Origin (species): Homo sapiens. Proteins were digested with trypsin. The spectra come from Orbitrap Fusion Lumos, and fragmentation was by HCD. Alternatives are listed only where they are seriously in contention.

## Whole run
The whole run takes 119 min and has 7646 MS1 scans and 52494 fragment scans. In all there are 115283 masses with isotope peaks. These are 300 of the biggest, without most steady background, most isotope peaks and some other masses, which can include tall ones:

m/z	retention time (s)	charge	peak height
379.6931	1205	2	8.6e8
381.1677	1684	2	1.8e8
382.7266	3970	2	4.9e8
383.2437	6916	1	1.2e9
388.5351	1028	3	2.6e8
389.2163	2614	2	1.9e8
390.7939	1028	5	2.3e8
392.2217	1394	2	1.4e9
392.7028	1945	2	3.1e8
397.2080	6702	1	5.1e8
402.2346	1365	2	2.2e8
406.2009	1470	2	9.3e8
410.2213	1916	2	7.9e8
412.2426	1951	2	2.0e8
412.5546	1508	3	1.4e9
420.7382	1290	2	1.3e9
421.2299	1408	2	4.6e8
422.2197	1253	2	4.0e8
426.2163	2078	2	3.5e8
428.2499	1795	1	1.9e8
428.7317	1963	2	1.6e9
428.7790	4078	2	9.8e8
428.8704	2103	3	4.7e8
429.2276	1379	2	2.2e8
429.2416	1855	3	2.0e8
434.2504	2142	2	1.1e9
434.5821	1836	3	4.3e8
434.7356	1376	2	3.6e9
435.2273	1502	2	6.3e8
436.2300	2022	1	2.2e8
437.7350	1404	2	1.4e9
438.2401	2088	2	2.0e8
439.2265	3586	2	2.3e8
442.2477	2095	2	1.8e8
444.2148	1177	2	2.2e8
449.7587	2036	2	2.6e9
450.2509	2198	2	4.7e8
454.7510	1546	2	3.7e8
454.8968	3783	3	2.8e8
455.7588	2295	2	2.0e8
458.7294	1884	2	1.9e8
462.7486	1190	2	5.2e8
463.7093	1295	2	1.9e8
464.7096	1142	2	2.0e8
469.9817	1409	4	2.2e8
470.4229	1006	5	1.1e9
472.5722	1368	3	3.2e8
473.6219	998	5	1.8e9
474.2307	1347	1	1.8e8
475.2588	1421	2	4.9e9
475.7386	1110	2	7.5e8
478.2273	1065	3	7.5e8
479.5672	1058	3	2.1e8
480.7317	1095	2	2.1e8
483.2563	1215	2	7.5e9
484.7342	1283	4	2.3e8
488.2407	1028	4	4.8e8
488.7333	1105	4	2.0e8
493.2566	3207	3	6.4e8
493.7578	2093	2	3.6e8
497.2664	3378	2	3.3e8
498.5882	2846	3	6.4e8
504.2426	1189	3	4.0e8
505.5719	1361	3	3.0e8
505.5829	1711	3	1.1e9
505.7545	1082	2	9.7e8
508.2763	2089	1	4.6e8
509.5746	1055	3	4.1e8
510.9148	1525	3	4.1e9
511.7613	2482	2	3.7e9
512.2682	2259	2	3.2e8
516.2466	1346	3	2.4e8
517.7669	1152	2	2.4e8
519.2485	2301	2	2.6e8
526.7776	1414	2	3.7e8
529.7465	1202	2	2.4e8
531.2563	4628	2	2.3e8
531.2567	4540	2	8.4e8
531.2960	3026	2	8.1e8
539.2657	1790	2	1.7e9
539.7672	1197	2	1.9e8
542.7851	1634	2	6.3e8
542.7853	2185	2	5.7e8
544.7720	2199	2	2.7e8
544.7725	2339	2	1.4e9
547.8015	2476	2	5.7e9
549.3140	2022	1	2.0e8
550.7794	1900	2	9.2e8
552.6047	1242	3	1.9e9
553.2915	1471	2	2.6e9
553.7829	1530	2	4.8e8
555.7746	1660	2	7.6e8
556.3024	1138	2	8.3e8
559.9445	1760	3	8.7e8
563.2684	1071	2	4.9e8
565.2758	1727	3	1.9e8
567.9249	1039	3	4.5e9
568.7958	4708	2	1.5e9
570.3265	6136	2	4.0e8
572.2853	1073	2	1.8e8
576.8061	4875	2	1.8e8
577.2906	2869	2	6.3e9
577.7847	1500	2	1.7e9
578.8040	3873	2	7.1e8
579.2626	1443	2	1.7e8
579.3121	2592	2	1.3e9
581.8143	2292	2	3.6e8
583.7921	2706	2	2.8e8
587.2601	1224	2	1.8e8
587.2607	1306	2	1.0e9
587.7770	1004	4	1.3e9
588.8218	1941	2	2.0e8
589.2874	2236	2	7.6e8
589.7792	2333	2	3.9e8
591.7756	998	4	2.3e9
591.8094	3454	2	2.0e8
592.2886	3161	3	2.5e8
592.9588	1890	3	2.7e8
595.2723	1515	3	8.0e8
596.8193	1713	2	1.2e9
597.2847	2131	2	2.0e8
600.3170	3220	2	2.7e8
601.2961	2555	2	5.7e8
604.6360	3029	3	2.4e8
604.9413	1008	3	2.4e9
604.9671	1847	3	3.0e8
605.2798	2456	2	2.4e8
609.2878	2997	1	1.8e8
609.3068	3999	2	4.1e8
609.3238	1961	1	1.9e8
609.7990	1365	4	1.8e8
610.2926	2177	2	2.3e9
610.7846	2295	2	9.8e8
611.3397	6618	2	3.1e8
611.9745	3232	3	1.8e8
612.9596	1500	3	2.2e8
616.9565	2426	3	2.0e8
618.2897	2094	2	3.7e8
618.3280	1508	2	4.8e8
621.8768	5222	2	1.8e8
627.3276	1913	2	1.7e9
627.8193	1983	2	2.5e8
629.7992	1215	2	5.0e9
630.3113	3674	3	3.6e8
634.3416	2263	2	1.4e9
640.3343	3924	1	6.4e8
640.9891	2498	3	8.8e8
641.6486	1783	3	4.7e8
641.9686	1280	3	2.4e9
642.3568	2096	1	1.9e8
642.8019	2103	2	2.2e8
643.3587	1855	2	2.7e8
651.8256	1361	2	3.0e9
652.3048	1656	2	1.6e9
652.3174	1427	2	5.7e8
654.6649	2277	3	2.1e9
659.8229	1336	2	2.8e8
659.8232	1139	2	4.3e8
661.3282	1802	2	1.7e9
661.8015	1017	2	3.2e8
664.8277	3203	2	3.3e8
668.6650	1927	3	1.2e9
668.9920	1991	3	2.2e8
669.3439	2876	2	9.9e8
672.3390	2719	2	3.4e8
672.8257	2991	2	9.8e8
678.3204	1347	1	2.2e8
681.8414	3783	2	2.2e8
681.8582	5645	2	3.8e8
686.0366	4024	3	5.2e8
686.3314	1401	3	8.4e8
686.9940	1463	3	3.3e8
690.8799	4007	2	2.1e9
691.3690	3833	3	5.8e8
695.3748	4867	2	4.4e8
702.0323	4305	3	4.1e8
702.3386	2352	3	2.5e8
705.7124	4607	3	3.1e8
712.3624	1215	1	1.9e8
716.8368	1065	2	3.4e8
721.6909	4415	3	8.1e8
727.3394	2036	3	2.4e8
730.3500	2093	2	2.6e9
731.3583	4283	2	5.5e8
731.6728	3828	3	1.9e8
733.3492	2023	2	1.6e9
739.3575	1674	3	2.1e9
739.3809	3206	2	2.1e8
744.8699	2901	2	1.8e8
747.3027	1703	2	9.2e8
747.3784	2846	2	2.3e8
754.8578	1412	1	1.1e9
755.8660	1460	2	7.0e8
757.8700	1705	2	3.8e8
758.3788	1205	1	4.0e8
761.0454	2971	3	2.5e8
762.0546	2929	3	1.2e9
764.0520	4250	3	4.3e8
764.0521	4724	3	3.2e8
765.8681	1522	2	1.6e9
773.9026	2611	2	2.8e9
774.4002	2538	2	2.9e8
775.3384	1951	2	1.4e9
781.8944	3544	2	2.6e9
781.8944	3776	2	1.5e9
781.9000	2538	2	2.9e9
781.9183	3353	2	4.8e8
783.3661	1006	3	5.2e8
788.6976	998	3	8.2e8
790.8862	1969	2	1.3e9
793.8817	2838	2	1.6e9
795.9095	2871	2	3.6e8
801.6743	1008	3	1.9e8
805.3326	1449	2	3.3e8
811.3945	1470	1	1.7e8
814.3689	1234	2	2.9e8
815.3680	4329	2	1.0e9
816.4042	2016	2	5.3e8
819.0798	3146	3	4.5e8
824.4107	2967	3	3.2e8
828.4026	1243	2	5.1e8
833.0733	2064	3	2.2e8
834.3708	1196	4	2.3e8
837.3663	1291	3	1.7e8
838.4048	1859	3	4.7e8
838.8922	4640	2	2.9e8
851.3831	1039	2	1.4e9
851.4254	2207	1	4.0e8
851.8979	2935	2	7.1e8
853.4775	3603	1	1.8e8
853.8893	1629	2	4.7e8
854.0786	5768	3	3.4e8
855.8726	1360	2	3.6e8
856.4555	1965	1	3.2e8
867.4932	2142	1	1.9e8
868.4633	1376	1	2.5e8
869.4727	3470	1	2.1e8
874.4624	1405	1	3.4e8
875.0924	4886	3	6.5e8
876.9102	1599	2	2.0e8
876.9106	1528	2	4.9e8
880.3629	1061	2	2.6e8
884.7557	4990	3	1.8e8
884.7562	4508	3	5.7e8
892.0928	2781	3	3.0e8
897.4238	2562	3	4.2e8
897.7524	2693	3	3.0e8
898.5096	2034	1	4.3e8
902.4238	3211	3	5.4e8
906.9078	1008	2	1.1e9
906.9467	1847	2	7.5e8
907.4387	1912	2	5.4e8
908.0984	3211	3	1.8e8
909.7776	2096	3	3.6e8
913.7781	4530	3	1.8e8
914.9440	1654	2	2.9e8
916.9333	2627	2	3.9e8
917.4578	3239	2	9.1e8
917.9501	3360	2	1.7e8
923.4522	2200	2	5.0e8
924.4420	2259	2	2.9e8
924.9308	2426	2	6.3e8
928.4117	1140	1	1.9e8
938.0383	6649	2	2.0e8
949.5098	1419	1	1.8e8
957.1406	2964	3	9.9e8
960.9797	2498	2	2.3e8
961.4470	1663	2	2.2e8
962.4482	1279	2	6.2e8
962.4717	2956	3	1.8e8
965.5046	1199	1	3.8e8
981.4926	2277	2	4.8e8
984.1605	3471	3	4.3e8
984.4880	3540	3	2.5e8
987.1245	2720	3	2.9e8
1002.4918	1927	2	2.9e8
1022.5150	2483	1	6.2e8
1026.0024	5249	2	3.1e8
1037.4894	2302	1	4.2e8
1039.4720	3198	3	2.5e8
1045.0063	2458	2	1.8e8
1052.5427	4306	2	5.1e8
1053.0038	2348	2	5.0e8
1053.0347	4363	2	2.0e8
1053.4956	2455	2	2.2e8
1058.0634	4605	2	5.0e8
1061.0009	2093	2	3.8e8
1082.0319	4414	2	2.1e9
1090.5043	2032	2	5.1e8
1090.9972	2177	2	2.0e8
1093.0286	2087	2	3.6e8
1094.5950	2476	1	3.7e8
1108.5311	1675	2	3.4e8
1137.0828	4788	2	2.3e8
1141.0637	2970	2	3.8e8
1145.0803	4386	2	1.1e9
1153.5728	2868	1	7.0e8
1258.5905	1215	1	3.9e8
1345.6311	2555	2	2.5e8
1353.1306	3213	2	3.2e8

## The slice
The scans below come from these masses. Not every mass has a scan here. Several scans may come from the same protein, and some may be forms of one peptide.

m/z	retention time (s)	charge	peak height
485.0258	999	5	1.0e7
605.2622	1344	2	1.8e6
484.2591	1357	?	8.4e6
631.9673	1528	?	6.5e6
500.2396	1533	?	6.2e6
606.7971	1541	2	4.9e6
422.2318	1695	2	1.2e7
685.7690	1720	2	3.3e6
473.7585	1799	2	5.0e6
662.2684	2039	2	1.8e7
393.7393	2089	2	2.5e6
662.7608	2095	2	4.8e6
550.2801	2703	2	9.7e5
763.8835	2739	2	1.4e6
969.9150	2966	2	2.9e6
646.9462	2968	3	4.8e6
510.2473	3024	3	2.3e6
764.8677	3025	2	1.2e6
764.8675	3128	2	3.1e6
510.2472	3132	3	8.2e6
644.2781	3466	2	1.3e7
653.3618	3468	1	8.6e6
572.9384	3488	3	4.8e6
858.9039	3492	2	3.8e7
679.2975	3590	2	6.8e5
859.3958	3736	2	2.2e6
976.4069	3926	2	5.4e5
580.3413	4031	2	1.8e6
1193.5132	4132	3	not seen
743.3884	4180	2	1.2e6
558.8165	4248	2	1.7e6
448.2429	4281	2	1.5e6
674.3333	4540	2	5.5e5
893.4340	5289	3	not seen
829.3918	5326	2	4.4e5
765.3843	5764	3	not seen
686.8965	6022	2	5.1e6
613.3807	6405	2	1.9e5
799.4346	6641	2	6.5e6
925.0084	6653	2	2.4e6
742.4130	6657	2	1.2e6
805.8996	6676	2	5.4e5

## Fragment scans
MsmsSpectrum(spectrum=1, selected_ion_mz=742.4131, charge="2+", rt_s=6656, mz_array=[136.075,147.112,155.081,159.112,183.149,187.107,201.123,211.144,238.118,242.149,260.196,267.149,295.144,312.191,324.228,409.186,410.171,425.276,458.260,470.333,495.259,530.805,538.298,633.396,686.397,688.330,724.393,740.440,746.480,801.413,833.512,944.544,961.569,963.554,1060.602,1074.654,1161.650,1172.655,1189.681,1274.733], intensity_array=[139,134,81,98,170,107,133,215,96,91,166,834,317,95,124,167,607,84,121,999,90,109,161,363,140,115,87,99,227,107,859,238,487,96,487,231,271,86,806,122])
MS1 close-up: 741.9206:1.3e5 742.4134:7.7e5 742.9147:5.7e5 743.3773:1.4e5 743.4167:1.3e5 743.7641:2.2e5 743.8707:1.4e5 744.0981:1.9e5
Peak assignments: 470.333 [y4+], 833.512 [y7+], 267.149 [a2+], 1189.681 [y10+], 410.171 [b3+], 961.569 [y8+], 633.396 [y5+], 295.144 [b2+], 944.544 [y8-NH3+], 1074.654 [y9+], 746.480 [y6+], 211.144 [PL internal], 183.149 [PL-CO internal], 260.196 [y2+], 136.075 [immonium Y], 147.112 [y1+], 201.123 [SL internal], 324.228 [PLL internal], 242.149 [LQ internal], 1172.655 [y10-NH3+]
Proposed peptide: FFN(deam)LQSLYPLLK
Confidence: high
Source protein: Carbohydrate sulfotransferase 4 (CHST4, Q8NCG5)

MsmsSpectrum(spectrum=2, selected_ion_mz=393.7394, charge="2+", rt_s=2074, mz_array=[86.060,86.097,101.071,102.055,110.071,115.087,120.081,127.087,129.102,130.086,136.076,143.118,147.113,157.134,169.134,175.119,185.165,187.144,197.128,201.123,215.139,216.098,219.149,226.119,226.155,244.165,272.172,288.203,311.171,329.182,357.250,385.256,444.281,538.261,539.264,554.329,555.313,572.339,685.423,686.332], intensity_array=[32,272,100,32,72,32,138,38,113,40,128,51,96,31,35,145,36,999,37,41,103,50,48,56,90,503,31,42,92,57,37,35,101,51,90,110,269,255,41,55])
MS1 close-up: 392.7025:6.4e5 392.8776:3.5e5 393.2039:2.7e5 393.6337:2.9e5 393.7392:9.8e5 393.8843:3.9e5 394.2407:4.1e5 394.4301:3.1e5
Peak assignments: 187.144 [a2+], 244.165 [y2+], 86.097 [immonium L/I], 555.313 [y5-NH3+], 572.339 [y5+], 129.102 [y1-H2O+], 554.329 [y5-H2O+], 215.139 [b2+], 444.281 [y4+], 101.071 [immonium Q], 147.113 [y1+], 311.171 [IQS-H2O internal], 226.155 [y2-H2O+], 329.182 [IQS internal], 216.098 [QS internal], 201.123 [SL internal], 685.423 [y6+], 130.086 [y1-NH3+], 197.128 [b2-H2O+], 357.250 [y3+]
Proposed peptide: TIQSLPK
Confidence: high
Source protein: Carbohydrate sulfotransferase 4 (CHST4, Q8NCG5)

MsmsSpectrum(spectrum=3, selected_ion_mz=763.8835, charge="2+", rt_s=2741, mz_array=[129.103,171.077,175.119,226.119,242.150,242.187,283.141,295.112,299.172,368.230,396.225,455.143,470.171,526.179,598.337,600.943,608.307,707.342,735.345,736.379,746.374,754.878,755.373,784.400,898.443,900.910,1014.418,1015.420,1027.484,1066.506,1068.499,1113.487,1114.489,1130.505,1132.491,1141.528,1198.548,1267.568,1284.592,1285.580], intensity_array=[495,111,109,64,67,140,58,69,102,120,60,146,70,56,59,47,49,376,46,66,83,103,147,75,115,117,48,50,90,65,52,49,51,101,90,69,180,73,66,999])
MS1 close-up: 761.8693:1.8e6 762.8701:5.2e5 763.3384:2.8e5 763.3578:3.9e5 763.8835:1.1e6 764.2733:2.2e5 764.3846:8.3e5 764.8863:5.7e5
Peak assignments: 1285.580 [y11+], 707.342 [y12++], 1198.548 [y10+], 755.373 [precursor-NH3++], 242.187 [b2+], 368.230 [b4-H2O+], 898.443 [y7+], 175.119 [y1+], 754.878 [precursor-H2O++], 1027.484 [y8+], 784.400 [y6+], 1267.568 [y11-H2O+], 1141.528 [y9+], 598.337 [y4+]
Proposed peptide: IKSGNENGEFYLR
Confidence: high
Source protein: EGF-containing fibulin-like extracellular matrix protein 1 (EFEMP1, Q12805)

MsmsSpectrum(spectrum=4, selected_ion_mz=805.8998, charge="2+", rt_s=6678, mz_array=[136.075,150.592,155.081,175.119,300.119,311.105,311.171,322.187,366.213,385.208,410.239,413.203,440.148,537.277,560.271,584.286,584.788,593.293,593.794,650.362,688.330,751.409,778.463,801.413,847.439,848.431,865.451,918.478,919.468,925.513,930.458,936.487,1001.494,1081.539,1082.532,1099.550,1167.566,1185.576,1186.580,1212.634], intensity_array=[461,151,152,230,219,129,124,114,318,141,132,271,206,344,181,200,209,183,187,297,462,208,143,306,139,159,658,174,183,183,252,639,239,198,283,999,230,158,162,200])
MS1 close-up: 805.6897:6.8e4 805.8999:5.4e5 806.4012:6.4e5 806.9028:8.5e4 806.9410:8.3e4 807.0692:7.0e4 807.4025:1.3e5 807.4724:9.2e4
Peak assignments: 136.075 [immonium Y], 366.213 [y3+], 440.148 [b3+], 925.513 [y8+], 311.105 [b2+]
Proposed peptide: M(ox)YEFVGLEFLPHL
Confidence: low
Source protein: Carbohydrate sulfotransferase 4 (CHST4, Q8NCG5), if the peptide is right

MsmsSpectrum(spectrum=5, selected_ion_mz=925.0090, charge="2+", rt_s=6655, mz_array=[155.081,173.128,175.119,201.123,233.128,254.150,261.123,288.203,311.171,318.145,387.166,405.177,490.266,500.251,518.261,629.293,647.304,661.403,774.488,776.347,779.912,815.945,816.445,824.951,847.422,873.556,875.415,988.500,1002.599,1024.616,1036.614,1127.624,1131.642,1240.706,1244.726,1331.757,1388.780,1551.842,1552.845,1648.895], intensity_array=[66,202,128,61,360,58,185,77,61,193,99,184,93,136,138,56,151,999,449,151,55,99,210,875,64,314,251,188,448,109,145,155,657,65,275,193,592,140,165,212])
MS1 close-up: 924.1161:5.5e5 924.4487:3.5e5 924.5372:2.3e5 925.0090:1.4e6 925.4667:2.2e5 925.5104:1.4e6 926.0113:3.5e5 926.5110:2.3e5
Peak assignments: 661.403 [y5+], 824.951 [y14++], 1131.642 [y9+], 1388.780 [y12+], 774.488 [y6+], 1002.599 [y8+], 233.128 [PY-CO internal], 873.556 [y7+], 1244.726 [y10+], 1648.895 [y14+], 816.445 [y14-NH3++], 173.128 [a2+], 318.145 [PYG internal], 1331.757 [y11+], 261.123 [PY internal], 405.177 [PYGS internal], 1552.845 [y13+ isotope], 647.304 [PYGSLE internal], 1551.842 [y13+], 518.261 [b5+], 500.251 [b5-H2O+], 175.119 [y1+], 815.945 [y14-H2O++], 490.266 [a5+], 288.203 [y2+], 847.422 [b8+], 201.123 [b2+]
Proposed peptide: SIPYGSLEEVIPYLIR
Confidence: high
Source protein: Hydroxyproline dehydrogenase (PRODH2, Q9UF12)

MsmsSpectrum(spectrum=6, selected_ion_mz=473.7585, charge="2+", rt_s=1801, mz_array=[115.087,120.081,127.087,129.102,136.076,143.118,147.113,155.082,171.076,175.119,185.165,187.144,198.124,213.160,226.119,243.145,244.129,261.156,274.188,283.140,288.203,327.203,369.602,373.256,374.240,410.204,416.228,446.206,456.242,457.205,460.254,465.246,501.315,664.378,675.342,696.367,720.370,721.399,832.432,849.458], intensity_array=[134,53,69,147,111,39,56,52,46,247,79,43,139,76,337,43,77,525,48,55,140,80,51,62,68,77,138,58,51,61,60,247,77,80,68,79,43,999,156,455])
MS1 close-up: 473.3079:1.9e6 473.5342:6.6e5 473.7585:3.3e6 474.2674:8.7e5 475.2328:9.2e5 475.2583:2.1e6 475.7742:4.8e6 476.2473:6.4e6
Peak assignments: 721.399 [y6+], 849.458 [y7+], 226.119 [b2+], 465.246 [precursor-NH3++], 175.119 [y1+], 832.432 [y7-NH3+], 198.124 [a2+], 136.076 [immonium Y], 664.378 [y5+], 327.203 [QVV internal], 501.315 [y4+], 373.256 [y3+], 446.206 [b4+], 283.140 [b3+], 274.188 [y2+]
Proposed peptide: PQGYQVVR
Confidence: high
Source protein: EGF-containing fibulin-like extracellular matrix protein 1 (EFEMP1, Q12805)

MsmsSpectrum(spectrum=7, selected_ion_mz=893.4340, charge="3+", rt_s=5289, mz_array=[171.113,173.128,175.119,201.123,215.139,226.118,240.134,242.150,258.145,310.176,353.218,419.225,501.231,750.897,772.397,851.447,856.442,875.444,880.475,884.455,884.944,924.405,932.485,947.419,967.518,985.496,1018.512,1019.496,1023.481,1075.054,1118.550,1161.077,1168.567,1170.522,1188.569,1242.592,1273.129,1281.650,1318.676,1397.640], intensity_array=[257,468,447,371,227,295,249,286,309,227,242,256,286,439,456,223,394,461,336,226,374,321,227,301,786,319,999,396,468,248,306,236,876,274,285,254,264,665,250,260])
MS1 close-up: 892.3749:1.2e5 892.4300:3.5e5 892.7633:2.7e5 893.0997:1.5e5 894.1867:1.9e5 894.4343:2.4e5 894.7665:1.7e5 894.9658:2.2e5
Peak assignments: 1168.567 [y9+], 1281.650 [y10+], 1023.481 [b8+], 880.475 [y7+], 924.405 [b7+], 258.145 [b2+], 501.231 [b4+], 1170.522 [b9+], 1397.640 [b11+], 240.134 [b2-H2O+], 310.176 [y2+]
Proposed peptide: KEDQPYYVM(ox)QVIC(cam)QSQLEIYK
Confidence: fairly high
Source protein: Carbohydrate sulfotransferase 4 (CHST4, Q8NCG5)

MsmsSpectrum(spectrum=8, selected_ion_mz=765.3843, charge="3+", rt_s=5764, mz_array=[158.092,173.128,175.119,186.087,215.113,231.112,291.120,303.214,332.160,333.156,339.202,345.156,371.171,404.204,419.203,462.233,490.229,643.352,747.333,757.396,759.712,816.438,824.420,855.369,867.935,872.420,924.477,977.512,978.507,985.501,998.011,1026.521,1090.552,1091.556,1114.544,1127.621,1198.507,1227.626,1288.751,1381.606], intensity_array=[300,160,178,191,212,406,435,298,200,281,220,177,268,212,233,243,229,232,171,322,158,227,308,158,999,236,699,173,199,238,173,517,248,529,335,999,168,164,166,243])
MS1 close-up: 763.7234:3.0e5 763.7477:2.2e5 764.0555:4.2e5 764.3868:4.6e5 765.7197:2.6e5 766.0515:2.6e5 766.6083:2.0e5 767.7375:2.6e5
Peak assignments: 867.935 [y16++], 924.477 [y17++], 1026.521 [y19++], 1114.544 [y10+], 757.396 [y7+], 824.420 [y15++], 158.092 [y1-NH3+], 303.214 [y2+], 333.156 [GAGF internal], 1090.552 [y21++], 985.501 [y9+], 872.420 [y8+], 643.352 [y6+], 186.087 [GGA internal], 175.119 [y1+], 998.011 [y18++], 1227.626 [y11+], 759.712 [precursor-NH3+++]
Proposed peptide: GGGAGFISGLSYLELDNPAGN(deam)KR
Confidence: fairly high
Source protein: Complement component C7 (C7, P10643)

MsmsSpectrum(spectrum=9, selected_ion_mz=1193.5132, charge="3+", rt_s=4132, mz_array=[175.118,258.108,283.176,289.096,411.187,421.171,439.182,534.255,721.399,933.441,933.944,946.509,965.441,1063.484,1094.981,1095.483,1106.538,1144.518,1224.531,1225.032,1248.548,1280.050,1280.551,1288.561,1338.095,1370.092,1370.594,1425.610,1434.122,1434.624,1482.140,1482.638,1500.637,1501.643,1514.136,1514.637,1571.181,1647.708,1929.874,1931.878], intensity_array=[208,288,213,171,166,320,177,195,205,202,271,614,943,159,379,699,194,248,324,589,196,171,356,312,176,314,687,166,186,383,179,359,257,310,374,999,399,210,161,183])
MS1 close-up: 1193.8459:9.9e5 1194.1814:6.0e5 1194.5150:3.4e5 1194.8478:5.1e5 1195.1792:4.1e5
Peak assignments: none made
Proposed peptide: unknown

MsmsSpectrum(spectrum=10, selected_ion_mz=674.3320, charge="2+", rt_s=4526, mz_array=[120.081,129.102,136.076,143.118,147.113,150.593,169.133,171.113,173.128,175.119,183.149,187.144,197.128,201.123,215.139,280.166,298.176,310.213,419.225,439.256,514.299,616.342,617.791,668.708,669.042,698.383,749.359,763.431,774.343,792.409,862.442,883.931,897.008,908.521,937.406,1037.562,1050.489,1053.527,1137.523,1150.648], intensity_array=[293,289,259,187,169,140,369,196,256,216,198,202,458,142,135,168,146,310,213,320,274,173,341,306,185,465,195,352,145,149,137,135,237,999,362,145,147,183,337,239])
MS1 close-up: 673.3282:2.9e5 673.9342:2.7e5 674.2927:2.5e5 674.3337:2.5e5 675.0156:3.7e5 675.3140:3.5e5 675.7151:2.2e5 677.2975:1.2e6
Peak assignments: 937.406 [y7+], 617.791 [y10++], 1137.523 [y9+], 136.076 [immonium Y], 175.119 [y1+], 183.149 [a2+], 280.166 [b3-H2O+], 1050.489 [y8+], 298.176 [b3+], 774.343 [y6+]
Proposed peptide: LPSLYDYSAYR
Confidence: high
Source protein: Complement component C7 (C7, P10643)

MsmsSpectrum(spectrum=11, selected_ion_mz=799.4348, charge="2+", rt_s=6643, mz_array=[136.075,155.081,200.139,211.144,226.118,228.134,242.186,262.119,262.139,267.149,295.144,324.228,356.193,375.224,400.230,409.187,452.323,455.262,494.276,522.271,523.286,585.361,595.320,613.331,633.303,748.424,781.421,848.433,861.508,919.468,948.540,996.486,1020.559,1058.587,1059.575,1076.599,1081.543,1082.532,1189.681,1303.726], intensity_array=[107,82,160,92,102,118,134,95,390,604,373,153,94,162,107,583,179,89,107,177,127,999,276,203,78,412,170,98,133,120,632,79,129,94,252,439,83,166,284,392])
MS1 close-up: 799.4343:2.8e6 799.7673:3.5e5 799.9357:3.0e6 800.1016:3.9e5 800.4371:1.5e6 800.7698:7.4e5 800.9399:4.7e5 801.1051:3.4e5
Peak assignments: 585.361 [y5+], 948.540 [y8+], 267.149 [a2+], 409.187 [b3+], 1076.599 [y9+], 748.424 [y6+], 1303.726 [y11+], 262.139 [y2+], 295.144 [b2+], 1189.681 [y10+], 1059.575 [y9-NH3+], 452.323 [PLLK internal], 522.271 [b4+], 375.224 [y3+], 200.139 [NL-CO internal], 324.228 [PLL internal], 242.186 [LK internal], 861.508 [y7+], 228.134 [NL internal], 136.075 [immonium Y], 494.276 [a4+], 262.119 [FN internal], 356.193 [NLQ internal], 1058.587 [y9-H2O+], 211.144 [PL internal], 996.486 [b8-NH3+], 633.303 [b5-NH3+]
Proposed peptide: FFNLQSLYPLLKD
Confidence: high
Source protein: Carbohydrate sulfotransferase 4 (CHST4, Q8NCG5)

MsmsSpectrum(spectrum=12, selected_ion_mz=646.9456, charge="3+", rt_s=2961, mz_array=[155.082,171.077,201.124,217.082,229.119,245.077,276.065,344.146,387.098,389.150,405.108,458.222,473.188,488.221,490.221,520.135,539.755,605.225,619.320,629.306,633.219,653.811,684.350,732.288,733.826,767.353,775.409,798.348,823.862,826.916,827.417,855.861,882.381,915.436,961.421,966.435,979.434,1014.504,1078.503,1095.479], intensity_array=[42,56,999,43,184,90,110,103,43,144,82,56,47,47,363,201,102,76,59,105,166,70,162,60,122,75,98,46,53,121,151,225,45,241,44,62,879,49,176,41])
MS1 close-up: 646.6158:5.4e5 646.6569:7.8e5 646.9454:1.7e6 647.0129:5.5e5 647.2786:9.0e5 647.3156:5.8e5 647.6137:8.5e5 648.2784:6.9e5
Peak assignments: 201.124 [a2+], 979.434 [y9+], 490.221 [y9++], 915.436 [y9-CH4SO+], 855.861 [y15++], 520.135 [DEC(cam)D internal], 229.119 [b2+], 1078.503 [y10+], 633.219 [b5+], 389.150 [C(cam)DI internal], 733.826 [y13++], 276.065 [C(cam)D internal], 344.146 [b3+], 539.755 [y10++], 245.077 [DE internal], 405.108 [DEC(cam) internal], 605.225 [a5+], 767.353 [y7+], 653.811 [y12++], 458.222 [y9-CH4SO++], 823.862 [y15-CH4SO++], 1014.504 [y10-CH4SO+], 488.221 [C(cam)DIV internal], 473.188 [b4+], 798.348 [y14++], 882.381 [y8+], 961.421 [y9-H2O+], 217.082 [DE-CO internal], 387.098 [DEC(cam)-H2O internal]
Proposed peptide: DIDEC(cam)DIVPDAC(cam)KGGM(ox)K
Confidence: high
Source protein: EGF-containing fibulin-like extracellular matrix protein 1 (EFEMP1, Q12805)

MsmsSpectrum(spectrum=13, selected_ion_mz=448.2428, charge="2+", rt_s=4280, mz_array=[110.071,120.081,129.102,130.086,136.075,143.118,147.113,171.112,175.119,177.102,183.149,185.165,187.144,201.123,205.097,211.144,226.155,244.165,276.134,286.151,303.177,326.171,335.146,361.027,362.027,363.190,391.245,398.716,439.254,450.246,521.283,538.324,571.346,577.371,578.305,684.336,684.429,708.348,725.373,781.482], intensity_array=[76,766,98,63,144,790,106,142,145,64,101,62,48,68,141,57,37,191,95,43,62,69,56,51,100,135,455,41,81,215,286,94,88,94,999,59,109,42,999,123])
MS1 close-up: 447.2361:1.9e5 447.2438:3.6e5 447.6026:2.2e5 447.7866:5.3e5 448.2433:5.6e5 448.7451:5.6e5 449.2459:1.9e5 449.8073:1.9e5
Peak assignments: 578.305 [y5+], 725.373 [y6+], 143.118 [a2+], 120.081 [immonium F], 521.283 [y4+], 450.246 [y3+], 175.119 [y1+], 171.112 [b2+], 205.097 [FG internal], 363.190 [y6++], 276.134 [FQ internal], 177.102 [FG-CO internal], 303.177 [y2+], 286.151 [y2-NH3+], 708.348 [y6-NH3+]
Proposed peptide: GIFGAFQR
Confidence: high
Source protein: Isoform 2 of ATP synthase F(0) complex subunit f, mitochondrial (ATP5MF, P56134-2) (or a close relative)

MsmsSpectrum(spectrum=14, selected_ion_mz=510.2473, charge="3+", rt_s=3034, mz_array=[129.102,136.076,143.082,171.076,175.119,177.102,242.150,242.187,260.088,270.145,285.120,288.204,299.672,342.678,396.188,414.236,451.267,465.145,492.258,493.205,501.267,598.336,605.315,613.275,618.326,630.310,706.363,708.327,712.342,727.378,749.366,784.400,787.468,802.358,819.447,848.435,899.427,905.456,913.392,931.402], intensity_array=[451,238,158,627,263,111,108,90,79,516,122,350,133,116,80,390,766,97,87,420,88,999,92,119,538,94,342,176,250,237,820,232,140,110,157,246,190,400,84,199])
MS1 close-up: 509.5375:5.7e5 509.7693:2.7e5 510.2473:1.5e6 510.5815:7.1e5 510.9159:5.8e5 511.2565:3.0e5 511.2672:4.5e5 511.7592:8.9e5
Relative to scan 3, the neutral mass is about 1.97 Da heavier. The peaks in common include that scan's b2+, y1+, y4+ and y6+. Shifted by that mass, divided by the ion's charge: scan 3's y12++ to 708.327.
Peak assignments: 598.336 [y4+], 451.267 [y3+], 288.204 [y2+], 175.119 [y1+], 136.076 [immonium Y], 727.378 [y5+], 784.400 [y6+], 931.402 [b9+], 899.427 [y7+], 708.327 [y12++], 299.672 [y4++], 802.358 [b8+], 630.310 [b6+], 242.187 [b2+], 501.267 [b5+], 913.392 [b9-H2O+], 260.088 [SGN(deam) internal]
Proposed peptide: IKSGN(deam)EN(deam)GEFYLR
Confidence: fairly high
Source protein: EGF-containing fibulin-like extracellular matrix protein 1 (EFEMP1, Q12805)

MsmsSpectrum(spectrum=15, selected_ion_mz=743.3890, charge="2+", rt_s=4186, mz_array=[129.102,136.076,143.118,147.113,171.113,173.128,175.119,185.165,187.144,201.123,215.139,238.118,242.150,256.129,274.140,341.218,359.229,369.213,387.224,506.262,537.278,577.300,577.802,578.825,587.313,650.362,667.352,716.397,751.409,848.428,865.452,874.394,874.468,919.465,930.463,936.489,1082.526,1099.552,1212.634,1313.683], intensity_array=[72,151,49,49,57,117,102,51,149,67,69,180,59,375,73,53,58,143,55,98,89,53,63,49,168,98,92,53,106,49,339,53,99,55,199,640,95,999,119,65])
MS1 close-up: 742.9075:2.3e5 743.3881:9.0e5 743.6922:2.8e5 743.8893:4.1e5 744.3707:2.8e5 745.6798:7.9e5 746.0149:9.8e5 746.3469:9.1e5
Peak assignments: 1099.552 [y9+], 936.489 [y8+], 256.129 [b3-H2O+], 865.452 [y7+], 136.076 [immonium Y], 187.144 [TI-CO internal], 369.213 [b4-H2O+], 1212.634 [y10+], 751.409 [y6+], 175.119 [y1+], 650.362 [y5+], 1082.526 [y9-NH3+], 537.278 [y4+], 274.140 [b3+], 215.139 [TI internal], 1313.683 [y11+], 359.229 [a4+], 919.465 [y8-NH3+], 387.224 [b4+], 848.428 [y7-NH3+]
Proposed peptide: ATTIYANTINTFR
Confidence: high
Source protein: EGF-containing fibulin-like extracellular matrix protein 1 (EFEMP1, Q12805)

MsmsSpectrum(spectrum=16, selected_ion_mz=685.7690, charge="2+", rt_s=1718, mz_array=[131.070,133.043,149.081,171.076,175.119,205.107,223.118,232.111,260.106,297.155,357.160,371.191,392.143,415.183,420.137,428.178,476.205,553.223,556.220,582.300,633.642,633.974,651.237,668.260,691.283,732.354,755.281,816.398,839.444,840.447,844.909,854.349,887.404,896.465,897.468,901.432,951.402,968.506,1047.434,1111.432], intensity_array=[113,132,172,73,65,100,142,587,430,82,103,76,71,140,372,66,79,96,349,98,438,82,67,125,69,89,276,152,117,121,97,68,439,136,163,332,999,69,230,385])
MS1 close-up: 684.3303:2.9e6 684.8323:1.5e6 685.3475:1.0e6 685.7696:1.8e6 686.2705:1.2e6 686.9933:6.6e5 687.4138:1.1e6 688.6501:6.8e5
Peak assignments: 951.402 [y8+], 232.111 [a2+], 887.404 [y8-CH4SO+], 260.106 [b2+], 1111.432 [y9+], 420.137 [b3+], 556.220 [y9++], 755.281 [y6+], 1047.434 [y9-CH4SO+], 133.043 [a1+], 357.160 [VC(cam)P internal], 553.223 [y4+], 476.205 [y8++], 392.143 [a3+], 691.283 [y6-CH4SO+], 854.349 [y7+], 175.119 [y1+]
Proposed peptide: C(cam)VC(cam)PVSN(deam)AM(ox)C(cam)R
Confidence: high
Source protein: EGF-containing fibulin-like extracellular matrix protein 1 (EFEMP1, Q12805)

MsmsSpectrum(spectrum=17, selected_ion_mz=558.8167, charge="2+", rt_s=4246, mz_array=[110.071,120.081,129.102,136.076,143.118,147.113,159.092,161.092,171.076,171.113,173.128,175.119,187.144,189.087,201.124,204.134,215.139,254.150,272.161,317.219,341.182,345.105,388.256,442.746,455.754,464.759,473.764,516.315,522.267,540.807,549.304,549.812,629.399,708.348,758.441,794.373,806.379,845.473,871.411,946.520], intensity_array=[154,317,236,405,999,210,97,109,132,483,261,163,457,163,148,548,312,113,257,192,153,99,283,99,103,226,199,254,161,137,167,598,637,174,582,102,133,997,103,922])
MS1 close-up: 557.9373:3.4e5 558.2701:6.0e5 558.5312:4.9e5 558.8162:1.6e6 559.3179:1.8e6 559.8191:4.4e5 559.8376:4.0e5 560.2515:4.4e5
Peak assignments: 143.118 [a2+], 845.473 [y8+], 946.520 [y9+], 629.399 [y6+], 549.812 [precursor-H2O++], 758.441 [y7+], 204.134 [y2+], 171.113 [b2+], 187.144 [LT-CO internal], 215.139 [LT internal], 388.256 [y4+], 272.161 [b3+], 516.315 [y5+], 129.102 [y1-H2O+], 464.759 [y9-H2O++], 147.113 [y1+], 473.764 [y9++], 317.219 [y3+], 189.087 [TS internal], 341.182 [b4-H2O+], 171.076 [TS-H2O internal], 254.150 [b3-H2O+], 161.092 [TS-CO internal]
Proposed peptide: GLTSELQALGK
Confidence: high
Source protein: 17-beta-hydroxysteroid dehydrogenase 13 (HSD17B13, Q7Z5P4)

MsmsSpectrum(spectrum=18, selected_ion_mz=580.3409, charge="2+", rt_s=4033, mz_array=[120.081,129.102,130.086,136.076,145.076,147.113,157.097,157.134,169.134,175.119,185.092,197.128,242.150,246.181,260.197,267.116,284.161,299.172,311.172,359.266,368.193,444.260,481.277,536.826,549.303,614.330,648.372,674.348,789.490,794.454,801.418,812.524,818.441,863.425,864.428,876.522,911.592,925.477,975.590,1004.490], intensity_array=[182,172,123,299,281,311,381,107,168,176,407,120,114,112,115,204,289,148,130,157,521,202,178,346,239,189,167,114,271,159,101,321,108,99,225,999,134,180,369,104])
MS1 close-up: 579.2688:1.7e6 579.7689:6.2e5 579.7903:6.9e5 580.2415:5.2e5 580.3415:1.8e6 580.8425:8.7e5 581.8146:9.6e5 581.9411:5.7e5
Peak assignments: 876.522 [y8+], 185.092 [b2+], 157.097 [a2+], 975.590 [y9+], 536.826 [y10++], 812.524 [y8-CH4SO+], 147.113 [y1+], 284.161 [b3+], 789.490 [y7+], 129.102 [y1-H2O+], 169.134 [PV-CO internal], 359.266 [y3+], 911.592 [y9-CH4SO+], 130.086 [y1-NH3+], 197.128 [PV internal], 246.181 [y2+], 801.418 [b8+]
Proposed peptide: SPVSAM(ox)LVLVK
Confidence: high
Source protein: EGF-containing fibulin-like extracellular matrix protein 1 (EFEMP1, Q12805)

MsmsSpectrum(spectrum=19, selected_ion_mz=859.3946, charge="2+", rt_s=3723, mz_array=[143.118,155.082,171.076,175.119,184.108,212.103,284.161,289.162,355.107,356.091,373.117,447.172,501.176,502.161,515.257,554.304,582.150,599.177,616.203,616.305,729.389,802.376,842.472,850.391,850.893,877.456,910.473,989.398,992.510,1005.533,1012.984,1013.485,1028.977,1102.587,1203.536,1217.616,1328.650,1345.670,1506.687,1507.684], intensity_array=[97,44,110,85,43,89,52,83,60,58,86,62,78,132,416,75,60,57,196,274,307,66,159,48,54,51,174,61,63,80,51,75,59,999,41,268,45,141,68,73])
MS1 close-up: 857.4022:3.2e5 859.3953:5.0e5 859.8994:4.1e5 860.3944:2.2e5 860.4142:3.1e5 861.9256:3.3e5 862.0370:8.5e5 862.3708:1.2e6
Peak assignments: 1102.587 [y9+], 515.257 [y4+], 729.389 [y6+], 616.305 [y5+], 1217.616 [y10+], 616.203 [b5+], 842.472 [y7+], 1345.670 [y11+], 373.117 [b3+], 175.119 [y1+], 289.162 [y2+], 1005.533 [y8+], 501.176 [b4+], 989.398 [b8+], 355.107 [b3-H2O+], 356.091 [b3-NH3+], 599.177 [b5-NH3+], 850.893 [precursor-H2O++ isotope], 850.391 [precursor-H2O++], 1328.650 [y11-NH3+], 1203.536 [b10+]
Proposed peptide: N(deam)PC(cam)QDPYILTPENR
Confidence: low
Alternative assignments: NPC(cam)Q(deam)DPYILTPENR (very low)
Source protein: EGF-containing fibulin-like extracellular matrix protein 1 (EFEMP1, Q12805)

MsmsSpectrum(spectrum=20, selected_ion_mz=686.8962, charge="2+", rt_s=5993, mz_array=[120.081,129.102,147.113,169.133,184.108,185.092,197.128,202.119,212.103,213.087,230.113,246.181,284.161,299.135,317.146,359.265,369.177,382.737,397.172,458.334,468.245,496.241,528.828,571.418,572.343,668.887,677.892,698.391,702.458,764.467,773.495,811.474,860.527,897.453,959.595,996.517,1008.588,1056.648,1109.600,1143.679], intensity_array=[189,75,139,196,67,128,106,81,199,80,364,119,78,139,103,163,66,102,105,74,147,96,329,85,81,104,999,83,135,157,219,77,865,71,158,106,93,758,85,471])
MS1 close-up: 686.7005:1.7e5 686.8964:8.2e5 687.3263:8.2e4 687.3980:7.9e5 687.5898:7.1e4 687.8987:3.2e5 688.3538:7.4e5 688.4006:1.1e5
Against scan 18, this peptide measures about 213.11 Da heavier. Recurring here: that scan's y1+, y2+ and y3+.
Peak assignments: 677.892 [precursor-H2O++], 860.527 [y8+], 1056.648 [y10+], 1143.679 [y11+], 230.113 [b2+], 528.828 [y10++], 773.495 [y7+], 212.103 [b2-H2O+], 169.133 [PV-CO internal], 359.265 [y3+], 959.595 [y9+], 147.113 [y1+], 299.135 [b3-H2O+], 702.458 [y6+], 185.092 [SP internal], 246.181 [y2+], 197.128 [PV internal], 996.517 [b10-H2O+], 397.172 [b4-NH3+], 317.146 [b3+], 496.241 [b5-NH3+], 1109.600 [b11-H2O+], 571.418 [y5+], 202.119 [a2+], 572.343 [y11++], 213.087 [b2-NH3+], 284.161 [SPV internal], 129.102 [y1-H2O+], 458.334 [y4+], 897.453 [b9-H2O+]
Proposed peptide: QTSPVSAMLVLVK
Confidence: high
Source protein: EGF-containing fibulin-like extracellular matrix protein 1 (EFEMP1, Q12805)

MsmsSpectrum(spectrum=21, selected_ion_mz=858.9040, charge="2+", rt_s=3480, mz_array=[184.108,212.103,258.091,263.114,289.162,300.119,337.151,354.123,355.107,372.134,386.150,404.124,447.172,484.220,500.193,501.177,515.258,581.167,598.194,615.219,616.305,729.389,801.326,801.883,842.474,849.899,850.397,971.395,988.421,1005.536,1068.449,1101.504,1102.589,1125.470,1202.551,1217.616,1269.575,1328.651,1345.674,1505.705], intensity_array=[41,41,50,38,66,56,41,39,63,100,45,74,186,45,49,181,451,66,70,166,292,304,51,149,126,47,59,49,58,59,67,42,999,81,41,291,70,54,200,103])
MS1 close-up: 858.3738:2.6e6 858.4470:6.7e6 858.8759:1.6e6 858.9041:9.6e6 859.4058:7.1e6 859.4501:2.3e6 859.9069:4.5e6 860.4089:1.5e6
Peak assignments: 1102.589 [y9+], 515.258 [y4+], 729.389 [y6+], 616.305 [y5+], 1217.616 [y10+], 1345.674 [y11+], 501.177 [PC(cam)QD internal], 615.219 [b5+], 801.883 [y13++], 842.474 [y7+], 1505.705 [y12+], 372.134 [b3+], 404.124 [C(cam)QD internal], 598.194 [b5-NH3+], 289.162 [y2+], 355.107 [b3-NH3+], 850.397 [precursor-NH3++], 1005.536 [y8+], 988.421 [b8+], 1328.651 [y11-NH3+], 258.091 [PC(cam) internal], 971.395 [b8-NH3+], 500.193 [b4+], 849.899 [precursor-H2O++], 386.150 [PC(cam)Q internal], 1101.504 [b9+], 184.108 [a2+], 212.103 [b2+], 1202.551 [b10+], 354.123 [b3-H2O+]
Proposed peptide: NPC(cam)QDPYILTPENR
Confidence: high
Source protein: EGF-containing fibulin-like extracellular matrix protein 1 (EFEMP1, Q12805)

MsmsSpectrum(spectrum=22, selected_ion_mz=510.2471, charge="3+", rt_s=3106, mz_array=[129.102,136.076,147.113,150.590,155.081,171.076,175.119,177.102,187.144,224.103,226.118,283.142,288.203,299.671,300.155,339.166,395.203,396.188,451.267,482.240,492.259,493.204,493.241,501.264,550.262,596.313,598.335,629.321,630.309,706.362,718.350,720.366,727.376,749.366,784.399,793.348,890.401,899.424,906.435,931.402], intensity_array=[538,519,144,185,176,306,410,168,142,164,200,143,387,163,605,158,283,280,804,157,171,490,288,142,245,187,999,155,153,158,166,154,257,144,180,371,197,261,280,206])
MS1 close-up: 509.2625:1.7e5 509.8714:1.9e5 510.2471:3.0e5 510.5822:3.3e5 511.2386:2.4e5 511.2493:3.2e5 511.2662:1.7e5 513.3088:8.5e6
The same precursor as scan 14. Shared peaks include that scan's y1+, y2+, y3+, y4+, y4++, y5+, y6+ and y7+.
Peak assignments: 598.335 [y4+], 451.267 [y3+], 136.076 [immonium Y], 175.119 [y1+], 288.203 [y2+], 899.424 [y7+], 727.376 [y5+], 931.402 [b9+], 784.399 [y6+], 299.671 [y4++], 630.309 [b6+], 501.264 [b5+]
Proposed peptide: IKSGN(deam)EN(deam)GEFYLR
Confidence: fairly high
Source protein: EGF-containing fibulin-like extracellular matrix protein 1 (EFEMP1, Q12805)

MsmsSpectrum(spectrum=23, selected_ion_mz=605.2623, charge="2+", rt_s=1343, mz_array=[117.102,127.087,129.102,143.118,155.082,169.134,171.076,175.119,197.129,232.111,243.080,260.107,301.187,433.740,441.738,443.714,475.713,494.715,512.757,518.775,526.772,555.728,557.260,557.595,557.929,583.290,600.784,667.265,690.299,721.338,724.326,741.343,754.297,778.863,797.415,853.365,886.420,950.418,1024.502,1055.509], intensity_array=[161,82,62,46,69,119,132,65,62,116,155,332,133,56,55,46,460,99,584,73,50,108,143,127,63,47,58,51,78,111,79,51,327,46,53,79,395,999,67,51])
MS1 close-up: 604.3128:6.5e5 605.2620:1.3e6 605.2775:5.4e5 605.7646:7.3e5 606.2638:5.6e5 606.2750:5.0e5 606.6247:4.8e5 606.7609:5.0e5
Relative to scan 16, this peptide measures about 161.01 Da lighter. Recurring here: that scan's y1+. Moved by the same mass, divided by the ion's charge: scan 16's y9+ to 950.418 (y8+ here), y9++ to 475.713 (y8++ here).
Peak assignments: 950.418 [y8+], 475.713 [y8++], 886.420 [y8-CH4SO+], 260.107 [b2+], 754.297 [y6+], 169.134 [PV-CO internal], 232.111 [a2+], 555.728 [y9++], 853.365 [y7+], 690.299 [y6-CH4SO+], 175.119 [y1+], 197.129 [PV internal], 667.265 [y5+], 443.714 [y8-CH4SO++]
Proposed peptide: VC(cam)PVSNAM(ox)C(cam)R
Confidence: high
Source protein: EGF-containing fibulin-like extracellular matrix protein 1 (EFEMP1, Q12805)

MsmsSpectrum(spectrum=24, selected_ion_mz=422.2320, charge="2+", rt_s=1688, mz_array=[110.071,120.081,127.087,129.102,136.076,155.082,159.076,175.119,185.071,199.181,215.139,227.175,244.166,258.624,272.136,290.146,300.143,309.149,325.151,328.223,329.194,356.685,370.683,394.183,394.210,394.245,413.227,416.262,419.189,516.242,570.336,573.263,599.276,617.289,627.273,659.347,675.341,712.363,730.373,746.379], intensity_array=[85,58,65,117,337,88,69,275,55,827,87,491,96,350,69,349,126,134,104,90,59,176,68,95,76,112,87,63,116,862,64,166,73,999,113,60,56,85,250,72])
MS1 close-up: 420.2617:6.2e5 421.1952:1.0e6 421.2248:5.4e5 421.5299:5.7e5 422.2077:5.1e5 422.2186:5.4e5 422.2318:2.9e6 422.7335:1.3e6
Peak assignments: 617.289 [y5+], 516.242 [y4+], 199.181 [a2+], 227.175 [b2+], 258.624 [y4++], 290.146 [y2+], 175.119 [y1+], 730.373 [y6+], 356.685 [y6-H2O++], 309.149 [y5++], 300.143 [y5-H2O++], 419.189 [y3+], 328.223 [b3+], 215.139 [LT internal], 413.227 [precursor-H2O++], 712.363 [y6-H2O+], 599.276 [y5-H2O+], 272.136 [y2-H2O+]
Proposed peptide: ILTPEN(deam)R
Confidence: high
Source protein: EGF-containing fibulin-like extracellular matrix protein 1 (EFEMP1, Q12805) (or a close relative)

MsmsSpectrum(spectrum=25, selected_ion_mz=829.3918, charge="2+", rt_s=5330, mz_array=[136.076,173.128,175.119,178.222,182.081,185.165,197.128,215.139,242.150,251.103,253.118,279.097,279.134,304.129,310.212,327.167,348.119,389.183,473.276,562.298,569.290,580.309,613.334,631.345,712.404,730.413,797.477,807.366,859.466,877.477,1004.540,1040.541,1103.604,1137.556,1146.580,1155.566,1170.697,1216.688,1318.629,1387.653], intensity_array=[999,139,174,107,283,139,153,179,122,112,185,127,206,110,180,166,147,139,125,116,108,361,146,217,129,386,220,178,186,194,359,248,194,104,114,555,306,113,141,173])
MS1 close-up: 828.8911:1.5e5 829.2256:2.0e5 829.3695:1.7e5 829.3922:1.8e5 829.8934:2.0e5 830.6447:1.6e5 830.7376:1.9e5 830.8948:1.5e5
Peak assignments: 136.076 [immonium Y], 1155.566 [b10+], 580.309 [b5+], 182.081 [y1+], 1040.541 [b9+], 877.477 [b8+], 859.466 [b8-H2O+], 253.118 [y2+], 215.139 [a2+], 1387.653 [b12-H2O+], 1318.629 [b11+], 279.097 [YD internal], 562.298 [b5-H2O+], 251.103 [YS internal], 1137.556 [b10-H2O+]
Proposed peptide: ELSHLPSLYDYSAY
Confidence: high
Source protein: Complement component C7 (C7, P10643)

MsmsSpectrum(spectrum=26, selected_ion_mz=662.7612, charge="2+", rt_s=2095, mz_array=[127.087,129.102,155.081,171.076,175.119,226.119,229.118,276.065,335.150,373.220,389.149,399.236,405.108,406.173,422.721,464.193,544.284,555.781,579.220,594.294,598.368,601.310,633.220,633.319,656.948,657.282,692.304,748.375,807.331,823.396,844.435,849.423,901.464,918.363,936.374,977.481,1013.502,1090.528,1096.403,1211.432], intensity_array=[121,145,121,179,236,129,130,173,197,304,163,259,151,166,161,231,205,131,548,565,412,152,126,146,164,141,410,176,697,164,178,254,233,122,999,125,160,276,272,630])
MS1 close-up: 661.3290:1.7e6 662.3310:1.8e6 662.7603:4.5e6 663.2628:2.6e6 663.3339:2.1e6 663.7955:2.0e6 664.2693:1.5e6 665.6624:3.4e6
Peak assignments: 936.374 [y7+], 807.331 [y6+], 1211.432 [y9+], 579.220 [y4+], 692.304 [y5+], 1096.403 [y8+], 175.119 [y1+], 464.193 [y3+], 335.150 [y2+], 276.065 [N(deam)C(cam) internal], 389.149 [b3+], 405.108 [N(deam)C(cam)E internal], 229.118 [b2+], 633.220 [b5+], 918.363 [y7-H2O+]
Proposed peptide: LN(deam)C(cam)EDIDEC(cam)R
Confidence: high
Source protein: EGF-containing fibulin-like extracellular matrix protein 1 (EFEMP1, Q12805)

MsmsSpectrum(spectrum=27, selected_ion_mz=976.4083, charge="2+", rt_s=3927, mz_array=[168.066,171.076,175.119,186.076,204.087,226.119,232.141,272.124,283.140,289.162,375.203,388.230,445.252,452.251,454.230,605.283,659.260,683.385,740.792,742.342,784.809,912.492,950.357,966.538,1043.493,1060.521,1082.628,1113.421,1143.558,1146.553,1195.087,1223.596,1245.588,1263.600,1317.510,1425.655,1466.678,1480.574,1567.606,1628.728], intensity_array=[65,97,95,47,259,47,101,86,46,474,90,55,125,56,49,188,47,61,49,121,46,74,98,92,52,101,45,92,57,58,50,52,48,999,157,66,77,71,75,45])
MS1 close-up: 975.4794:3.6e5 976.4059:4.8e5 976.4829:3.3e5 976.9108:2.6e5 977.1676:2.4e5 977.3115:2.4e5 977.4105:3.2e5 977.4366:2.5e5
Peak assignments: 289.162 [y3+], 605.283 [y6+], 1317.510 [y12+], 445.252 [y5+], 742.342 [y7+], 232.141 [y2+], 950.357 [y9+], 175.119 [y1+], 1113.421 [y10+], 272.124 [b3+], 1567.606 [y14+], 1480.574 [y13+], 388.230 [y4+], 454.230 [b5-H2O+], 740.792 [y13++], 659.260 [y12++]
Proposed peptide: EAALSYGFYGC(triox)HC(cam)GVGGR
Confidence: fairly high
Source protein: Phospholipase A2, membrane associated (PLA2G2A, P14555)

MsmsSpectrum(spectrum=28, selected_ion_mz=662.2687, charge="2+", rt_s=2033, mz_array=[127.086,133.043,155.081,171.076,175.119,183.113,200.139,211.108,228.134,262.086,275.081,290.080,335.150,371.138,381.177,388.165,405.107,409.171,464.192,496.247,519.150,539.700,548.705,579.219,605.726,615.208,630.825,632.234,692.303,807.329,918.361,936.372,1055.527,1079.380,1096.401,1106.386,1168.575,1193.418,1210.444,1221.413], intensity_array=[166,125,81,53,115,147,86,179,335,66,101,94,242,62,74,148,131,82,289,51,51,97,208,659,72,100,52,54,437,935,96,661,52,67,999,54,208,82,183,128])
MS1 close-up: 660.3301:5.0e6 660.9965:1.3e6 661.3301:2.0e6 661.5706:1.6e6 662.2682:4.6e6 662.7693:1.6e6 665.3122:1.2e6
Relative to scan 26, the neutral mass is about 0.99 Da lighter. Recurring here: scan 26's y1+, y2+, y3+, y4+, y5+, y6+, y7+ and y8+. Moved by the same mass: scan 26's b2+ to 228.134, b3+ to 388.165, b5+ to 632.234, y9+ to 1210.444.
Peak assignments: 1096.401 [y8+], 807.329 [y6+], 936.372 [y7+], 579.219 [y4+], 692.303 [y5+], 228.134 [b2+], 464.192 [y3+], 335.150 [y2+], 548.705 [y8++], 1210.444 [y9+], 211.108 [b2-NH3+], 388.165 [b3+], 405.107 [C(cam)ED internal], 133.043 [immonium C(cam)], 175.119 [y1+], 275.081 [NC(cam) internal], 615.208 [b5-NH3+], 539.700 [y8-H2O++], 918.361 [y7-H2O+], 290.080 [C(cam)E internal], 200.139 [a2+], 1193.418 [y9-NH3+], 605.726 [y9++], 1079.380 [y8-NH3+], 262.086 [C(cam)E-CO internal], 371.138 [b3-NH3+], 632.234 [b5+], 519.150 [NC(cam)ED internal]
Proposed peptide: LNC(cam)EDIDEC(cam)R
Confidence: high
Source protein: EGF-containing fibulin-like extracellular matrix protein 1 (EFEMP1, Q12805)

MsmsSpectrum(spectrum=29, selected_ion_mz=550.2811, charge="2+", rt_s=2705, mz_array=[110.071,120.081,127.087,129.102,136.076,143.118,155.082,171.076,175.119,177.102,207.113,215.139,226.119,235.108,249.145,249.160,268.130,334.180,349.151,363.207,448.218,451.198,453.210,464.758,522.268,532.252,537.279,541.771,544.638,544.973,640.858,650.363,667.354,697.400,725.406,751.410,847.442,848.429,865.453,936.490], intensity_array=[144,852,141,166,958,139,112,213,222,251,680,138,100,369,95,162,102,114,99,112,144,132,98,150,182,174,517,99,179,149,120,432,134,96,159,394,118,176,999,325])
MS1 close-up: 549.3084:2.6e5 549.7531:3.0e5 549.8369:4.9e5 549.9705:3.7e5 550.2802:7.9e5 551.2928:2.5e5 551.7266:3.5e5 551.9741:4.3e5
Compared with scan 15, this peptide measures about 386.22 Da lighter. The peaks in common include scan 15's y1+, y4+, y5+, y6+, y7+ and y8+.
Peak assignments: 865.453 [y7+], 136.076 [immonium Y], 120.081 [immonium F], 207.113 [a2+], 537.279 [y4+], 650.363 [y5+], 751.410 [y6+], 235.108 [b2+], 936.490 [y8+], 175.119 [y1+], 848.429 [y7-NH3+], 215.139 [TI internal], 847.442 [y7-H2O+], 541.771 [precursor-NH3++], 349.151 [b3+]
Proposed peptide: YANTINTFR
Confidence: high
Source protein: EGF-containing fibulin-like extracellular matrix protein 1 (EFEMP1, Q12805)

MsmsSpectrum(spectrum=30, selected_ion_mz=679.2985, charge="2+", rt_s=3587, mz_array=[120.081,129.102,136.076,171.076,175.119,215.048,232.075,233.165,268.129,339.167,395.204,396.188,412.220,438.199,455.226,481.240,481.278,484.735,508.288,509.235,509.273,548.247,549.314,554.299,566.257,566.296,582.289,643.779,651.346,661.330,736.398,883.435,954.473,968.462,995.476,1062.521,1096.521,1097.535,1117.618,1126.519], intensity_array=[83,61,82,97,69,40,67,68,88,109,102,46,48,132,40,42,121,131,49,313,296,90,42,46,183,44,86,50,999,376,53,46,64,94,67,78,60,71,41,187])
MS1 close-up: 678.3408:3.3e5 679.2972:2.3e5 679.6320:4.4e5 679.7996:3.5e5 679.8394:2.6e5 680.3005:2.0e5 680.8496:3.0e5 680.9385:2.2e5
Peak assignments: 1126.519 [y10+], 395.204 [y3+], 136.076 [immonium Y], 1062.521 [y10-CH4SO+], 175.119 [y1+], 232.075 [b2+], 954.473 [y8+], 736.398 [y6+], 643.779 [y11++], 508.288 [y4+], 883.435 [y7+]
Proposed peptide: AC(cam)GDAM(ox)N(deam)LLGYR
Confidence: low
Source protein: Carbohydrate sulfotransferase 4 (CHST4, Q8NCG5), if the peptide is right

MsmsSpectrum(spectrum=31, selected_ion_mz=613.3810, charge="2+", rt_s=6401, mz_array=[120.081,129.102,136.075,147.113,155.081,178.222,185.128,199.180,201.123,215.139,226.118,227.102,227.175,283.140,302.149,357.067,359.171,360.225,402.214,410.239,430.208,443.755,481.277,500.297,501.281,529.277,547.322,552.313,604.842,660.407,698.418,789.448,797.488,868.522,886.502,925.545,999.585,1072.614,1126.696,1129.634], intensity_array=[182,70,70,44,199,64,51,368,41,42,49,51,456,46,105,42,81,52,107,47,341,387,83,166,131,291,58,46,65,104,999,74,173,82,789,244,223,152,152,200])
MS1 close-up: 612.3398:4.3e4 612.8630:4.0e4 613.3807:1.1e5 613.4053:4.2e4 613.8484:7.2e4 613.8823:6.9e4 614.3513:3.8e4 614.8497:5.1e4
Peak assignments: 886.502 [y8+], 227.175 [b2+], 443.755 [y8++], 199.180 [a2+], 999.585 [y9+], 155.081 [GP internal], 120.081 [immonium F], 500.297 [y9++], 660.407 [y6+], 789.448 [y7+], 129.102 [y1-H2O+], 547.322 [y5+], 227.102 [PE internal], 147.113 [y1+]
Proposed peptide: LILPELGPVFK
Confidence: fairly high
Source protein: SCY1-like protein 2 (SCYL2, Q6P3W7)

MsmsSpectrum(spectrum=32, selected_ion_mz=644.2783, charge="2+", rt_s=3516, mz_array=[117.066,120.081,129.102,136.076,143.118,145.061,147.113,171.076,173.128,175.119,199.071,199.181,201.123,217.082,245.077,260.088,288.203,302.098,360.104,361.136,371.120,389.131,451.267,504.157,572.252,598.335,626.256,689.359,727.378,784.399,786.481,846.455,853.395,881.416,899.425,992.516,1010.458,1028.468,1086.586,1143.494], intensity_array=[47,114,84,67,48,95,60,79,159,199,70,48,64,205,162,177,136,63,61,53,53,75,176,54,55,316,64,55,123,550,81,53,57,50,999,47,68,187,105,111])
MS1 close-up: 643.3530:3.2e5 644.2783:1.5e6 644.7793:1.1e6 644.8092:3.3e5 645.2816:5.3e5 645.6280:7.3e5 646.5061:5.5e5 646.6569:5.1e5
Relative to scan 22, this peptide measures about 241.18 Da lighter. Recurring here: that scan's y1+, y2+, y3+, y4+, y5+, y6+ and y7+. Shifted by that mass: that scan's b5+ to 260.088 (b3+ here), b6+ to 389.131 (b4+ here).
Peak assignments: 899.425 [y7+], 784.399 [y6+], 598.335 [y4+], 217.082 [N(deam)E-CO internal], 175.119 [y1+], 1028.468 [y8+], 260.088 [b3+], 451.267 [y3+], 245.077 [N(deam)E internal], 288.203 [y2+], 727.378 [y5+], 120.081 [immonium F], 1143.494 [y9+], 145.061 [b2+], 389.131 [b4+], 1010.458 [y8-H2O+], 136.076 [immonium Y], 302.098 [GN(deam)E internal], 360.104 [N(deam)EN(deam) internal], 572.252 [y9++], 504.157 [b5+], 361.136 [a4+], 371.120 [b4-H2O+], 881.416 [y7-H2O+], 117.066 [a2+]
Proposed peptide: SGN(deam)EN(deam)GEFYLR
Confidence: high
Source protein: EGF-containing fibulin-like extracellular matrix protein 1 (EFEMP1, Q12805)

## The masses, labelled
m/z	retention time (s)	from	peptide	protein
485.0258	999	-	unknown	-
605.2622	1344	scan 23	VC(cam)PVSNAM(ox)C(cam)R	EFEMP1
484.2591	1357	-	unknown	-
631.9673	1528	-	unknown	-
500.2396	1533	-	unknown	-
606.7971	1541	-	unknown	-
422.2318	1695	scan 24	ILTPEN(deam)R	EFEMP1 (or a close relative)
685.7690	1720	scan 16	C(cam)VC(cam)PVSN(deam)AM(ox)C(cam)R	EFEMP1
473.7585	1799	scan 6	PQGYQVVR	EFEMP1
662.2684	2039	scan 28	LNC(cam)EDIDEC(cam)R	EFEMP1
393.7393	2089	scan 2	TIQSLPK	CHST4
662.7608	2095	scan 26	LN(deam)C(cam)EDIDEC(cam)R	EFEMP1
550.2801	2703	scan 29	YANTINTFR	EFEMP1
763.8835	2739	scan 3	IKSGNENGEFYLR	EFEMP1
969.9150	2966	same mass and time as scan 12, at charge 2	DIDEC(cam)DIVPDAC(cam)KGGM(ox)K	EFEMP1
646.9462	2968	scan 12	DIDEC(cam)DIVPDAC(cam)KGGM(ox)K	EFEMP1
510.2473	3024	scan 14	IKSGN(deam)EN(deam)GEFYLR	EFEMP1
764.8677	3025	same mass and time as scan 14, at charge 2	IKSGN(deam)EN(deam)GEFYLR	EFEMP1
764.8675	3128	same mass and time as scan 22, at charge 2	IKSGN(deam)EN(deam)GEFYLR	EFEMP1
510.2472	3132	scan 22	IKSGN(deam)EN(deam)GEFYLR	EFEMP1
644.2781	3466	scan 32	SGN(deam)EN(deam)GEFYLR	EFEMP1
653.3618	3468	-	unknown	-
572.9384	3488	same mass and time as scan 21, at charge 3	NPC(cam)QDPYILTPENR	EFEMP1
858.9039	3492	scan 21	NPC(cam)QDPYILTPENR	EFEMP1
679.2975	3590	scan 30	AC(cam)GDAM(ox)N(deam)LLGYR (uncertain)	CHST4, if the peptide is right
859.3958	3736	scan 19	N(deam)PC(cam)QDPYILTPENR (site uncertain)	EFEMP1
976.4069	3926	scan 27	EAALSYGFYGC(triox)HC(cam)GVGGR	PLA2G2A
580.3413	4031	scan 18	SPVSAM(ox)LVLVK	EFEMP1
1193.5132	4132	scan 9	unknown	-
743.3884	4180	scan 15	ATTIYANTINTFR	EFEMP1
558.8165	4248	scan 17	GLTSELQALGK	HSD17B13
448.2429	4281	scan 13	GIFGAFQR	ATP5MF (or a close relative)
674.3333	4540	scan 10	LPSLYDYSAYR	C7
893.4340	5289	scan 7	KEDQPYYVM(ox)QVIC(cam)QSQLEIYK	CHST4
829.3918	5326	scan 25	ELSHLPSLYDYSAY	C7
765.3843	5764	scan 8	GGGAGFISGLSYLELDNPAGN(deam)KR	C7
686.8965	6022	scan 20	QTSPVSAMLVLVK	EFEMP1
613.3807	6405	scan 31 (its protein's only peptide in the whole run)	LILPELGPVFK	SCYL2 (rests on one peptide)
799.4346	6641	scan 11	FFNLQSLYPLLKD	CHST4
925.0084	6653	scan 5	SIPYGSLEEVIPYLIR	PRODH2
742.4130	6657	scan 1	FFN(deam)LQSLYPLLK	CHST4
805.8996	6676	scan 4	M(ox)YEFVGLEFLPHL (only a guess)	CHST4, if the peptide is right

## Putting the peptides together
- Scans 1, 2, 7 and 11: 4 peptides of Carbohydrate sulfotransferase 4 (CHST4, Q8NCG5). These scans cover residues 181-193 and 238-265 of its 386 residues. Scans 4 and 30 may belong here too.
- Scans 3, 6, 12, 14, 15, 16, 18, 19, 20, 21, 22, 23, 24, 26, 28, 29 and 32: 13 peptides of EGF-containing fibulin-like extracellular matrix protein 1 (EFEMP1, Q12805). These scans cover residues 44-60, 290-299, 321-328, 363-387 and 415-453 of its 493 residues. 1 of the peptides could also come from a close relative.
- Scans 8, 10 and 25: 3 peptides of Complement component C7 (C7, P10643). These scans cover residues 279-293 and 379-401 of its 843 residues.